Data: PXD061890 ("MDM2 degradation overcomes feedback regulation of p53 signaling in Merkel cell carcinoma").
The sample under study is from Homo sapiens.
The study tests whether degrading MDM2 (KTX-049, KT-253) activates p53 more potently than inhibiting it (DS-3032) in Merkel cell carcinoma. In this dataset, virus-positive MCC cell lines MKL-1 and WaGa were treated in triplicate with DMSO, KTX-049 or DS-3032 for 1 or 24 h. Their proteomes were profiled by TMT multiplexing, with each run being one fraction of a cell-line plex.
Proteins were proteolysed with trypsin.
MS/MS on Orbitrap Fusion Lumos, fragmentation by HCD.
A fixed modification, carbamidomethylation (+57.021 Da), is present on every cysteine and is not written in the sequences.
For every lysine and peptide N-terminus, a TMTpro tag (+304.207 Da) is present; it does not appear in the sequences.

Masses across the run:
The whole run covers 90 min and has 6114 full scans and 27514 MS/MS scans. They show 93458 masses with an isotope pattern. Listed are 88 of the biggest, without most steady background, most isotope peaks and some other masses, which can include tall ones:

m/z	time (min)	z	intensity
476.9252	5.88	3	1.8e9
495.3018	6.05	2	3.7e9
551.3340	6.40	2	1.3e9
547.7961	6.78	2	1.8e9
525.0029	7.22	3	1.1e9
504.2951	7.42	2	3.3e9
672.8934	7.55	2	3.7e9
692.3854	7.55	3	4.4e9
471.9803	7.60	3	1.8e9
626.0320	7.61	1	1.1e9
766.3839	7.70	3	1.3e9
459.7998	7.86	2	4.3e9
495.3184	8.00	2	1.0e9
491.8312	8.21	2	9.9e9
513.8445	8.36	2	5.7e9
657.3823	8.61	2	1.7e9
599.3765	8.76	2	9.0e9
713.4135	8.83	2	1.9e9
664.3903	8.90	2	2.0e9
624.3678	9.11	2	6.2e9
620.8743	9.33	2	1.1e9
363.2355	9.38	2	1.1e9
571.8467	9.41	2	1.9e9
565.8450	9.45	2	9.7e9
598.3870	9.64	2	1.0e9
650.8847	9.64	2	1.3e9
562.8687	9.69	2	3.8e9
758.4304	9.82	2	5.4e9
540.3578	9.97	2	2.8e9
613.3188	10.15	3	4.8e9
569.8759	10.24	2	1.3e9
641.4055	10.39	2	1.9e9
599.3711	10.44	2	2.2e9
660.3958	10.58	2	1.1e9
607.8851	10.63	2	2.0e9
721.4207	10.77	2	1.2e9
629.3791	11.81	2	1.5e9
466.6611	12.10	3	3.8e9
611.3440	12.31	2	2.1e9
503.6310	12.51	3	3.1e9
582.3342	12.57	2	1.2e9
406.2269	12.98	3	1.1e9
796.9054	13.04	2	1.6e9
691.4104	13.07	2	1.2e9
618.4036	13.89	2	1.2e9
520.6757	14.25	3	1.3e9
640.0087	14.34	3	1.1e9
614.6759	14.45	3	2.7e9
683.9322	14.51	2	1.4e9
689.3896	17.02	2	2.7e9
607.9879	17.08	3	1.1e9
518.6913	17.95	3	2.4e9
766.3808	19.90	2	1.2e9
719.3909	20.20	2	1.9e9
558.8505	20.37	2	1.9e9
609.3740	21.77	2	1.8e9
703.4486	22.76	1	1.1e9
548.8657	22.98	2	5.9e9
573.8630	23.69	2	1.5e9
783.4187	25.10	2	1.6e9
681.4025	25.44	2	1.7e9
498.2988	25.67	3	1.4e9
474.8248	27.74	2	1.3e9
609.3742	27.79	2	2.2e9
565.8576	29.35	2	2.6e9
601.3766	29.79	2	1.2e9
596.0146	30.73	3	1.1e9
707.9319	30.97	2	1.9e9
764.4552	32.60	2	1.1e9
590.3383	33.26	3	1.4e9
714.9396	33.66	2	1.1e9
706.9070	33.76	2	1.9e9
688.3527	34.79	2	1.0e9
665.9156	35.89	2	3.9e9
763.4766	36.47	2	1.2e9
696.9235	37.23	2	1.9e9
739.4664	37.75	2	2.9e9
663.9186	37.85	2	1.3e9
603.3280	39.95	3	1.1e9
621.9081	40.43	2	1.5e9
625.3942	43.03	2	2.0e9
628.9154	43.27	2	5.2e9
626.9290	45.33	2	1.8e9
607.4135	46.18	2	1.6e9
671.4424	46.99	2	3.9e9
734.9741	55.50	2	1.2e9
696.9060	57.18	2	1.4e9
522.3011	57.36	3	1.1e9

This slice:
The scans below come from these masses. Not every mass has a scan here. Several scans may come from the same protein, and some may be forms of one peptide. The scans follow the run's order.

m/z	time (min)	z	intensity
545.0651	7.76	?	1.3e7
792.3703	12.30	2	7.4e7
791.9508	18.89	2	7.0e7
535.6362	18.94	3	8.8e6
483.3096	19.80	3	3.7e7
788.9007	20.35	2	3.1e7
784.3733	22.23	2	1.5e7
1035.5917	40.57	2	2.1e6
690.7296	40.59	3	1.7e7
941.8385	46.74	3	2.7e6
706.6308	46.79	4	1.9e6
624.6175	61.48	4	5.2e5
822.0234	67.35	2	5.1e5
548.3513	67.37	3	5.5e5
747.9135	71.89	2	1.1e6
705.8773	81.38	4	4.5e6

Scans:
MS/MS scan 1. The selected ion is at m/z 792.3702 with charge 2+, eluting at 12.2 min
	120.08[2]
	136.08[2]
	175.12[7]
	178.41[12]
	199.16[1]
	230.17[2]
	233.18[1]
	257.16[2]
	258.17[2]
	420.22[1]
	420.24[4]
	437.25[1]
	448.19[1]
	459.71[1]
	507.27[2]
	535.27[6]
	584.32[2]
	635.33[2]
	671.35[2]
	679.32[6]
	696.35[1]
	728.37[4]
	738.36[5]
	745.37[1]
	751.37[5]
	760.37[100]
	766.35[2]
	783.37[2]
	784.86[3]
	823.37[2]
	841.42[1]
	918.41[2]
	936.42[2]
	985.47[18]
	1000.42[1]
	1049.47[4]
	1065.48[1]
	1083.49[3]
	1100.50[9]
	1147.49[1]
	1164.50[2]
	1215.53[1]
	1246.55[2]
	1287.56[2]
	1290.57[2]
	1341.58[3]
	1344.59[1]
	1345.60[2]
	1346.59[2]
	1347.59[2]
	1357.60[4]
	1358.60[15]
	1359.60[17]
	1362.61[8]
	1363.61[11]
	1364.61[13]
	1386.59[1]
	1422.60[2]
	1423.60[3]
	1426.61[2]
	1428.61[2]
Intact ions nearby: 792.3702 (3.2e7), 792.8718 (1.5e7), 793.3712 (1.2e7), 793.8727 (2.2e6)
Fragment annotation: immonium F (120.08), immonium Y (136.08), y1 (175.12), y2-NH3 (257.16), y3-NH3 (420.22), b1 (420.24), y3 (437.25), a2 (507.27), b2 (535.27), y4 (584.32), y5 (671.35), b4 (679.32), a5 (738.36), prec-CH4SO^2 (760.37), b5 (766.35), prec-H2O^2 (783.37), y7-CH4SO (841.42), b7-CH4SO (936.42), y9-CH4SO (985.47), b7 (1000.42), y9 (1049.47), b8-CH4SO (1083.49), y10-CH4SO (1100.50), b8 (1147.49), y10 (1164.50), b9-CH4SO (1246.55)
Call: DDGSSM[+15.9949]SFYVR
Assignment confidence: confident
Source protein: Telomeric repeat-binding factor 2-interacting protein 1 (TERF2IP, Q9NYB0)

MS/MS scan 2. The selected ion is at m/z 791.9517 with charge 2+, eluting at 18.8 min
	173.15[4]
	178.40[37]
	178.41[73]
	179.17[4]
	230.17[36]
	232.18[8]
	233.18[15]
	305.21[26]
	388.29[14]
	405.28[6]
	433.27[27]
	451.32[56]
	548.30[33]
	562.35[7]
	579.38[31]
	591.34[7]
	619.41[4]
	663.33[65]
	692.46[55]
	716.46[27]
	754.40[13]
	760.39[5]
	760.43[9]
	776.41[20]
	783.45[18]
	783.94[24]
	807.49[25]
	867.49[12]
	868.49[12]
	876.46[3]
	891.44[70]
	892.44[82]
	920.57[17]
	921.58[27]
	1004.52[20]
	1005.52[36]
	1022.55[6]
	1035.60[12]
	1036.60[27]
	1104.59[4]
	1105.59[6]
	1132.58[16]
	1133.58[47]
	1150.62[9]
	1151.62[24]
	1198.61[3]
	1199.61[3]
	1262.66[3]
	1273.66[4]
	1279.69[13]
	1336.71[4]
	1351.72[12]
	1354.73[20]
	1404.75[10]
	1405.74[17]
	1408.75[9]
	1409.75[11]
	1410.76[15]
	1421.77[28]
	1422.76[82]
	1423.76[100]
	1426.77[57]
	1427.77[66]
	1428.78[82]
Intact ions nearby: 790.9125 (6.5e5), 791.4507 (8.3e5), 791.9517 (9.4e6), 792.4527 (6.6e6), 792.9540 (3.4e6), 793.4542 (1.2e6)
Fragment annotation: cleaved tag (305.21), a1 (405.28), b1 (433.27), y1 (451.32), b2 (548.30), y2-NH3 (562.35), y2 (579.38), b3 (663.33), y3 (692.46), b4 (776.41), y4 (807.49), b5 (891.44), y5 (920.57), b6 (1004.52), y6 (1035.60), a7 (1104.59), b7 (1132.58), y7 (1150.62)
Call: QDDIDLQK
Assignment confidence: confident
Source protein: Telomeric repeat-binding factor 2-interacting protein 1 (TERF2IP, Q9NYB0)

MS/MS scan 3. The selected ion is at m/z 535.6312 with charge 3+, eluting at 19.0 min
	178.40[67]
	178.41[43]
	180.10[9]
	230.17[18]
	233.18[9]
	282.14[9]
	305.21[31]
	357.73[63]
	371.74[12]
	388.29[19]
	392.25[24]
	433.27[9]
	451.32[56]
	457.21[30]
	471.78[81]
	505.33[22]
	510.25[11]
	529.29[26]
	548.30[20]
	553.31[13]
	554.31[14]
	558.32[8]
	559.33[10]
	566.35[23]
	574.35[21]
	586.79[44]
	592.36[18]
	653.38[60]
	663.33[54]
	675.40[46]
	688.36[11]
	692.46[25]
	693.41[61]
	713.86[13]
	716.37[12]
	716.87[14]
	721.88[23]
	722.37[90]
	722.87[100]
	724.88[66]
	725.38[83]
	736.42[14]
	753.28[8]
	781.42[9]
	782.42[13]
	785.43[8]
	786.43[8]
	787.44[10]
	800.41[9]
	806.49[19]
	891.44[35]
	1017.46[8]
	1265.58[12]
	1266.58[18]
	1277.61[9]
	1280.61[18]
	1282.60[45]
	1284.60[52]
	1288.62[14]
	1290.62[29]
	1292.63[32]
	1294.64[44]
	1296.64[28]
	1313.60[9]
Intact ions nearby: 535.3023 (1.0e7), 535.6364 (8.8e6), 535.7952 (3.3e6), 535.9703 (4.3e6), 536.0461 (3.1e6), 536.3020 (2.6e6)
Fragment annotation: cleaved tag (305.21), b1 (433.27), y1 (451.32), y5^2 (471.78), y6^2 (529.29), b2 (548.30), b3 (663.33), y3 (692.46)
Call: QDDIDLQK plus a sodium ion in place of a proton (+21.982 Da), site not determined
Assignment confidence: tentative
Source protein: Telomeric repeat-binding factor 2-interacting protein 1 (TERF2IP, Q9NYB0), if the peptide is right

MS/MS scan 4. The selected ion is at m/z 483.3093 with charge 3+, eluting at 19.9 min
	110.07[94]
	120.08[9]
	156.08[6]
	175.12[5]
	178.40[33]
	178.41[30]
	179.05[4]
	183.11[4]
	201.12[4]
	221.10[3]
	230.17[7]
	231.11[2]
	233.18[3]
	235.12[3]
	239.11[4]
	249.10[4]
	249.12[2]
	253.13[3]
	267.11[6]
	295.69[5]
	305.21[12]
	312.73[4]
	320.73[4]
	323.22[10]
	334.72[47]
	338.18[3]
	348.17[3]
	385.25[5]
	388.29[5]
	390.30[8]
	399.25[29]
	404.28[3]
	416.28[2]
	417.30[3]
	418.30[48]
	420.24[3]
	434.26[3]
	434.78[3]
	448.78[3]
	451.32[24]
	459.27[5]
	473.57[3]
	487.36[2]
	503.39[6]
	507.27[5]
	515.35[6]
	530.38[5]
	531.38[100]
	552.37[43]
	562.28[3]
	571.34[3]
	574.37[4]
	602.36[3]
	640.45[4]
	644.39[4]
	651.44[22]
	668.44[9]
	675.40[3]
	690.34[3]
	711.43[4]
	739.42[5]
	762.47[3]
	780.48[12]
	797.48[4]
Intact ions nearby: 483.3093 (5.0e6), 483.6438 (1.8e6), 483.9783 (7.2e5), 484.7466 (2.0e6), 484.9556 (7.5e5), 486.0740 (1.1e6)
Fragment annotation: immonium H (110.07), int(VT-H2O) (183.11), int(VT) (201.12), int(HE-CO) (239.11), int(HE-H2O) (249.10), int(HE) (267.11), cleaved tag (305.21), b3^2 (334.72), a1 (390.30), b4^2 (399.25), b1 (418.30), b5^2 (448.78), y1 (451.32), y5^2 (459.27), a2 (503.39), b2 (531.38), y2 (552.37), a3 (640.45), y3 (651.44), b3 (668.44), y4-H2O (762.47), y4 (780.48), b4 (797.48)
Call: LIHEVTK
Assignment confidence: confident
Source protein: Neutral alpha-glucosidase AB (GANAB, Q14697)

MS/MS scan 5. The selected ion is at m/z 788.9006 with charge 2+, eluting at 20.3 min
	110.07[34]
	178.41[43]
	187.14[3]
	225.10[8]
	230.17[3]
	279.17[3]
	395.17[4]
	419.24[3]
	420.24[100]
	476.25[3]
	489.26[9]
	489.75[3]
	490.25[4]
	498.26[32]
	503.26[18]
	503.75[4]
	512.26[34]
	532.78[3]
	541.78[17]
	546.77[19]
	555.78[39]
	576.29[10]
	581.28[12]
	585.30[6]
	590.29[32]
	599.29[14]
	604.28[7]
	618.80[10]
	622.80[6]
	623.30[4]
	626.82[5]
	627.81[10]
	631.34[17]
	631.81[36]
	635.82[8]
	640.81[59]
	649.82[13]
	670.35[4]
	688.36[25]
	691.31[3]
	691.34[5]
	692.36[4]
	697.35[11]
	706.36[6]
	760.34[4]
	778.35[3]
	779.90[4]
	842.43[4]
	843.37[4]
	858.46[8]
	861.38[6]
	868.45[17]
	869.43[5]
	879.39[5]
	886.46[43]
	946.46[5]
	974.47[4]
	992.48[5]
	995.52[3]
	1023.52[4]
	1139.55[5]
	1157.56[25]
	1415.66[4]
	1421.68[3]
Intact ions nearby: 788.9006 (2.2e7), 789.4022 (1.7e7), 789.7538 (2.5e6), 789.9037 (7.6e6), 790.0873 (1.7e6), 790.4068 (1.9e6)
Fragment annotation: immonium H (110.07), int(HS) (225.10), y2 (279.17), b1 (420.24), b7-H2O^2 (503.26), b7-NH3^2 (503.75), b7^2 (512.26), b8-H2O^2 (546.77), b8^2 (555.78), b9-H2O^2 (590.29), b9^2 (599.29), int(PNGPTH) (604.28), b3 (631.34), b10-H2O^2 (640.81), b10^2 (649.82), b4-H2O (670.35), b4 (688.36), y6 (691.34), b11-H2O^2 (697.35), b11^2 (706.36), prec-H2O^2 (779.90), a6 (858.46), b6-H2O (868.45), b6-NH3 (869.43), b6 (886.46), y9 (946.46), a7 (995.52), b7 (1023.52), y11-H2O (1139.55), y11 (1157.56)
Call: DPNGPTHSSTLF
Assignment confidence: confident
Source protein: Telomeric repeat-binding factor 2-interacting protein 1 (TERF2IP, Q9NYB0)

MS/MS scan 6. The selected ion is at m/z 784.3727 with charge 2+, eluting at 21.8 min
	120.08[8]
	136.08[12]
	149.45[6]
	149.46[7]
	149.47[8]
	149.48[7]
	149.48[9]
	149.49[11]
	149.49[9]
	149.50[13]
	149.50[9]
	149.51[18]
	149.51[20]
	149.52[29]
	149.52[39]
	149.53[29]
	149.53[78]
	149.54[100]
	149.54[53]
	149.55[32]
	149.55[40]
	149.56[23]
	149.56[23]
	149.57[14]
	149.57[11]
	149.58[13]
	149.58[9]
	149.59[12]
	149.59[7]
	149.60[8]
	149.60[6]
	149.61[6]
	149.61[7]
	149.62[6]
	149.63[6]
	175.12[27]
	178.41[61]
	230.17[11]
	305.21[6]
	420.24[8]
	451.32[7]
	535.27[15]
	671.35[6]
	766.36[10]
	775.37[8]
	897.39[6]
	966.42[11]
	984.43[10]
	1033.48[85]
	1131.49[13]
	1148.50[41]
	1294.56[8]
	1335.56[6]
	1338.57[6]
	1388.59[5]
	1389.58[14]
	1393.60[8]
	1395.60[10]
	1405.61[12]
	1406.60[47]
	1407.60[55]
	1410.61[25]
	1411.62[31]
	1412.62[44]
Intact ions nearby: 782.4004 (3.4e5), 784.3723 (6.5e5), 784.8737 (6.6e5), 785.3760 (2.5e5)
Compared with scan 1, the neutral mass is about 15.99 Da lighter. The peaks in common include that scan's b1, b2, b5, y1 and y5. Moved by the same mass: that scan's b7 to 984.43, b8 to 1131.49, y9 to 1033.48, y10 to 1148.50.
Fragment annotation: immonium F (120.08), immonium Y (136.08), y1 (175.12), cleaved tag (305.21), b1 (420.24), b2 (535.27), y5 (671.35), b5 (766.36), prec-H2O^2 (775.37), b6 (897.39), b7-H2O (966.42), b7 (984.43), y9 (1033.48), b8 (1131.49), y10 (1148.50), b9 (1294.56)
Call: DDGSSMSFYVR
Assignment confidence: confident
Source protein: Telomeric repeat-binding factor 2-interacting protein 1 (TERF2IP, Q9NYB0)

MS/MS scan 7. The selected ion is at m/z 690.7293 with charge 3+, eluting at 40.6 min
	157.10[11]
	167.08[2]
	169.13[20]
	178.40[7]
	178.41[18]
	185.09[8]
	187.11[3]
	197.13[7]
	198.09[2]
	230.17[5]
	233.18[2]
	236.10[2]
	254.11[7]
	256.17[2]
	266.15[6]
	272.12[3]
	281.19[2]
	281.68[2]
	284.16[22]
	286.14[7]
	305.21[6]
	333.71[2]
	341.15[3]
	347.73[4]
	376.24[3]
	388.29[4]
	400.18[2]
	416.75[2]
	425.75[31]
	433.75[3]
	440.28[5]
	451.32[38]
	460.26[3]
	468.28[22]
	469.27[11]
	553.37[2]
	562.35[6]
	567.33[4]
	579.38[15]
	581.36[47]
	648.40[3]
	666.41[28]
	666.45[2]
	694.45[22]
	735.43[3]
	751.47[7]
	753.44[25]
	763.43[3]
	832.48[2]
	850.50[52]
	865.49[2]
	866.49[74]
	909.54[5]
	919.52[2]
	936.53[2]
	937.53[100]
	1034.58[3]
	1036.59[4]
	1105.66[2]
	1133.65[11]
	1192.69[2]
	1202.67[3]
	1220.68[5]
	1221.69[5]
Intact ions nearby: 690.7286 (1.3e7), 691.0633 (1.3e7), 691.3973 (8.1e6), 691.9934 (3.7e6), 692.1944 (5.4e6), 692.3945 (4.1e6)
Fragment annotation: int(SP-CO) (157.10), int(SP-H2O) (167.08), int(PV-CO) (169.13), int(SP) (185.09), int(VS) (187.11), int(PV) (197.13), int(SPS-H2O) (254.11), int(PVS-H2O) (266.15), int(SPS) (272.12), y2-NH3^2 (281.68), int(PVS) (284.16), int(LGD) (286.14), cleaved tag (305.21), y3^2 (333.71), int(GDAP) (341.15), int(PSSQ) (400.18), y5-H2O^2 (416.75), y5^2 (425.75), a1 (440.28), y1 (451.32), y6-H2O^2 (460.26), b1 (468.28), y6^2 (469.27), a2 (553.37), y2-NH3 (562.35), y8^2 (567.33), y2 (579.38), b2 (581.36), y3-H2O (648.40), y3 (666.41), a3 (666.45), b3 (694.45), y4-H2O (735.43), b4 (751.47), y4 (753.44), y5-H2O (832.48), y5 (850.50), b5 (866.49), a6 (909.54), b6-H2O (919.52), b6 (937.53), b7 (1034.58), y7 (1036.59), a8 (1105.66), b8 (1133.65), a9 (1192.69), b9-H2O (1202.67), b9 (1220.68), b9+i (1221.69)
Call: YLLGDAPVSPSSQK
Assignment confidence: confident
Source protein: Telomeric repeat-binding factor 2-interacting protein 1 (TERF2IP, Q9NYB0)

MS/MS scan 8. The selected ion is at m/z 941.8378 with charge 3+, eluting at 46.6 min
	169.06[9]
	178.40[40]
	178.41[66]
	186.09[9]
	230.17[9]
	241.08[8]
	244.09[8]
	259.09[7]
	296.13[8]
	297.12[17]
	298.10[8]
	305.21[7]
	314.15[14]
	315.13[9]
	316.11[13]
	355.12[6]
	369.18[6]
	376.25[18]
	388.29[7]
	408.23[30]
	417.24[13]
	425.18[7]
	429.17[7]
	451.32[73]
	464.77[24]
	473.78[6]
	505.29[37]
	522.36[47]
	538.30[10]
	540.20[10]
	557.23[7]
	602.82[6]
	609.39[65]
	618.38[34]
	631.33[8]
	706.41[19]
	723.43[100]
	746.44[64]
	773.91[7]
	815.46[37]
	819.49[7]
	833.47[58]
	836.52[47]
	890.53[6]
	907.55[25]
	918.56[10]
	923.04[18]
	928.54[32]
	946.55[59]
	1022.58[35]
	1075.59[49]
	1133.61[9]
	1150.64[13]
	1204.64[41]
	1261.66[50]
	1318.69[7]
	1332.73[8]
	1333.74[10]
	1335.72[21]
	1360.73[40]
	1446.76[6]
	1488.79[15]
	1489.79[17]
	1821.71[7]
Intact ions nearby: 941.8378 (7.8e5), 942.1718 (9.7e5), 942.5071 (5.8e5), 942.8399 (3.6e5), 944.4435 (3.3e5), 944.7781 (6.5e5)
Fragment annotation: int(QG) (186.09), int(EE-H2O) (241.08), int(QD) (244.09), int(EE) (259.09), int(EEG-H2O) (298.10), cleaved tag (305.21), int(QGQ) (314.15), int(QDA) (315.13), int(EEG) (316.11), b1 (376.25), int(GQQD) (429.17), y1 (451.32), b2 (505.29), y2 (522.36), y3 (609.39), b3 (618.38), y9-NH3^2 (631.33), y4-NH3 (706.41), y4 (723.43), b4 (746.44), b5-H2O (815.46), y5-NH3 (819.49), b5 (833.47), y5 (836.52), y6-NH3 (890.53), y6 (907.55), a6 (918.56), b6-H2O (928.54), b6 (946.55), y7 (1022.58), b7 (1075.59), y8-NH3 (1133.61), y8 (1150.64), b8 (1204.64), b9 (1261.66), y10-NH3 (1318.69), a10 (1332.73), a10+i (1333.74), y10 (1335.72), b10 (1360.73), y11-NH3 (1446.76), b11 (1488.79), b11+i (1489.79)
Call: AELQSIEEGVQGQQDALNSAK
Assignment confidence: confident
Source protein: Conserved oligomeric Golgi complex subunit 1 (COG1, Q8WTW3)

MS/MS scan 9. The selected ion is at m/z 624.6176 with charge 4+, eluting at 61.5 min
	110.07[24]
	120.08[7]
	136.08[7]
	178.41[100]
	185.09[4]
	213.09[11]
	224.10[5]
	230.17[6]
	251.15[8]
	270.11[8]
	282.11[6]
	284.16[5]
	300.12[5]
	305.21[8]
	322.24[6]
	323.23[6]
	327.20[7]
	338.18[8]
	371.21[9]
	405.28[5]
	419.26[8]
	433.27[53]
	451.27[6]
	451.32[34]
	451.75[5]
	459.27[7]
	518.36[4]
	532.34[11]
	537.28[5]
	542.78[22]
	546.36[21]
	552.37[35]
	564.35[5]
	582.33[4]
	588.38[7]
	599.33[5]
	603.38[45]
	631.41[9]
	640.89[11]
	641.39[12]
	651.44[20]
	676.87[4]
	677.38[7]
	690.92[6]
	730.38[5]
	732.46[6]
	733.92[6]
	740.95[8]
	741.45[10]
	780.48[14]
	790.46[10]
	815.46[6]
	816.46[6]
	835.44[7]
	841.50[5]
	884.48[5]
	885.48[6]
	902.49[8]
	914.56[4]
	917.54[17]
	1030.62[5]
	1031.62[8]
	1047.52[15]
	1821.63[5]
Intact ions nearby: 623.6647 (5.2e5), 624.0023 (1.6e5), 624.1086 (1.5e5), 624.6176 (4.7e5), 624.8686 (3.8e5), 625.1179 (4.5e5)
Against scan 4, this peptide measures about 1047.54 Da heavier. Recurring here: that scan's y1, y2, y3, y4 and y5^2.
Fragment annotation: immonium H (110.07), int(PD-CO) (185.09), int(PD) (213.09), int(HL) (251.15), int(GPD) (270.11), int(PDS-H2O) (282.11), int(PDS) (300.12), cleaved tag (305.21), int(TVH) (338.18), a1 (405.28), b1 (433.27), int(LTVH) (451.27), y1 (451.32), y5^2 (459.27), a2 (518.36), b2 (546.36), y2 (552.37), b3 (603.38), y8^2 (640.89), y8^2+i (641.39), y3 (651.44), b10^2 (676.87), b10^2+i (677.38), y10^2 (740.95), y10^2+i (741.45), y4 (780.48), b5 (815.46), b6-H2O (884.48), b6-H2O+i (885.48), b6 (902.49), y5 (917.54), y6 (1030.62)
Call: QLGPDSLTVHLIHEVTK
Assignment confidence: confident
Source protein: Neutral alpha-glucosidase AB (GANAB, Q14697)

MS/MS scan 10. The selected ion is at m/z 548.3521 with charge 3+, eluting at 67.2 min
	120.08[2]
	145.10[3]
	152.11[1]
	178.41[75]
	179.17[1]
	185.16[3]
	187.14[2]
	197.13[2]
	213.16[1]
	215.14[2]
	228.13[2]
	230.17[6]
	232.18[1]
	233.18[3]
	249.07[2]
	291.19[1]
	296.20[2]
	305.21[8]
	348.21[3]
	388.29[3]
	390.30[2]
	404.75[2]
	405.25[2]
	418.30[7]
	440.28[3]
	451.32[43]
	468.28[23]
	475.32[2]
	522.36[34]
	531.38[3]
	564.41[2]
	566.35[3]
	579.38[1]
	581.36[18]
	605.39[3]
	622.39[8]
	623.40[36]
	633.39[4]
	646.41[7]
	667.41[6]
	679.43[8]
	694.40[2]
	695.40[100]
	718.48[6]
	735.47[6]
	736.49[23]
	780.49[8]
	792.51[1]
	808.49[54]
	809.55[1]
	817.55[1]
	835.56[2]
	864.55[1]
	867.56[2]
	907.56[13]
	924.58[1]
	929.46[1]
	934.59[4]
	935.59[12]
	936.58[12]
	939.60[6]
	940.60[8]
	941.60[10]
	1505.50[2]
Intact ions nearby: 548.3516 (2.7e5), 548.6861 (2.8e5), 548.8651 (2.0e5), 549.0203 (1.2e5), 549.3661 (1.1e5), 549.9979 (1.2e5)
Fragment annotation: int(IV-CO) (185.16), int(LT-CO) (187.14), int(LT-H2O) (197.13), int(IV) (213.16), int(LT) (215.14), int(LN) (228.13), cleaved tag (305.21), a1 (440.28), y1 (451.32), b1 (468.28), y2 (522.36), y8-H2O^2 (579.38), b2 (581.36), y3-H2O (605.39), y3 (623.40), a3 (667.41), b3 (695.40), y4-H2O (718.48), y4 (736.49), a4 (780.49), b4 (808.49), y5-H2O (817.55), y5 (835.56), b5 (907.56)
Call: YLNIVLTAK
Assignment confidence: confident
Source protein: Conserved oligomeric Golgi complex subunit 1 (COG1, Q8WTW3)

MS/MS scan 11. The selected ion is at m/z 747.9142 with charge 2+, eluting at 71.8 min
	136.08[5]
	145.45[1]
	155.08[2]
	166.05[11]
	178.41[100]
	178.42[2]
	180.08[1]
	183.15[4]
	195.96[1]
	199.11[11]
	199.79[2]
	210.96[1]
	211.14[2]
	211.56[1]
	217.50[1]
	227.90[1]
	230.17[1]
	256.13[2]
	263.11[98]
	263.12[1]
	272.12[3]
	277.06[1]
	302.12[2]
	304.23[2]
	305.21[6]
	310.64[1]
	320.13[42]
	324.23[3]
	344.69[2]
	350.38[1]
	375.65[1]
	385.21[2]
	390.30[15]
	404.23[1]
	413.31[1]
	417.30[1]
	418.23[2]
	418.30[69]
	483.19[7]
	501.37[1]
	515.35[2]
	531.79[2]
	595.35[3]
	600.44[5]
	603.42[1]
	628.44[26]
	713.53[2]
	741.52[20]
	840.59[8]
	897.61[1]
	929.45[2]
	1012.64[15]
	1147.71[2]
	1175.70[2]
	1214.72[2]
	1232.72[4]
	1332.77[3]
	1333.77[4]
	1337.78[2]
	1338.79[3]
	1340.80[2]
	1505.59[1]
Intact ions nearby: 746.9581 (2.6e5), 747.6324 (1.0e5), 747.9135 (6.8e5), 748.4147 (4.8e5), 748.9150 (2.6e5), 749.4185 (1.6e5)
Fragment annotation: immonium Y (136.08), int(GP) (155.08), y1 (166.05), int(PI-CO) (183.15), y2-CH4SO (199.11), int(PI) (211.14), y3-CH4SO (256.13), y2 (263.11), int(VGD) (272.12), y3-H2O (302.12), cleaved tag (305.21), y3 (320.13), int(PII) (324.23), int(IVGD) (385.21), a1 (390.30), b1 (418.30), y4 (483.19), b2 (515.35), int(PIIVGD) (595.35), a3 (600.44), b3 (628.44), a4 (713.53), b4 (741.52), b5 (840.59), b6 (897.61), b7 (1012.64), a8 (1147.71), b8 (1175.70), b9-H2O (1214.72), b9 (1232.72)
Call: IPIIVGDYGPM[+15.9949]
Assignment confidence: confident
Source protein: Sorting nexin-9 (SNX9, Q9Y5X1)

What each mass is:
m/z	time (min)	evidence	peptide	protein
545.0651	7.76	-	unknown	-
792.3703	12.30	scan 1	DDGSSM[+15.9949]SFYVR	TERF2IP
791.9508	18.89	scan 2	QDDIDLQK	TERF2IP
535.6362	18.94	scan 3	QDDIDLQK with a sodium ion in place of a proton (+21.982 Da); the site is not settled (only a guess)	TERF2IP, if the peptide is right
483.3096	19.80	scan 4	LIHEVTK	GANAB
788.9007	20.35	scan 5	DPNGPTHSSTLF	TERF2IP
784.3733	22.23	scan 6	DDGSSMSFYVR	TERF2IP
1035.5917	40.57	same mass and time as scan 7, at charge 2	YLLGDAPVSPSSQK	TERF2IP
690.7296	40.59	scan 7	YLLGDAPVSPSSQK	TERF2IP
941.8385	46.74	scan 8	AELQSIEEGVQGQQDALNSAK	COG1
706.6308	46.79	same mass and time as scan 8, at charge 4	AELQSIEEGVQGQQDALNSAK	COG1
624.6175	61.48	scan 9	QLGPDSLTVHLIHEVTK	GANAB
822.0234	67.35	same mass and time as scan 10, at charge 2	YLNIVLTAK	COG1
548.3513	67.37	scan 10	YLNIVLTAK	COG1
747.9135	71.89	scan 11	IPIIVGDYGPM[+15.9949]	SNX9
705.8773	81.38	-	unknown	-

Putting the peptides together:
- Scans 1, 2, 5, 6 and 7: 4 peptides of Telomeric repeat-binding factor 2-interacting protein 1 (TERF2IP, Q9NYB0). These scans cover residues 10-21, 24-34, 195-208 and 365-372 of its 399 residues. Scan 3 may belong here too.
- Scans 4 and 9: 2 peptides of Neutral alpha-glucosidase AB (GANAB, Q14697). These scans cover residues 68-84 of its 944 residues.
- Scans 8 and 10: 2 peptides of Conserved oligomeric Golgi complex subunit 1 (COG1, Q8WTW3). These scans cover residues 587-607 and 815-823 of its 980 residues.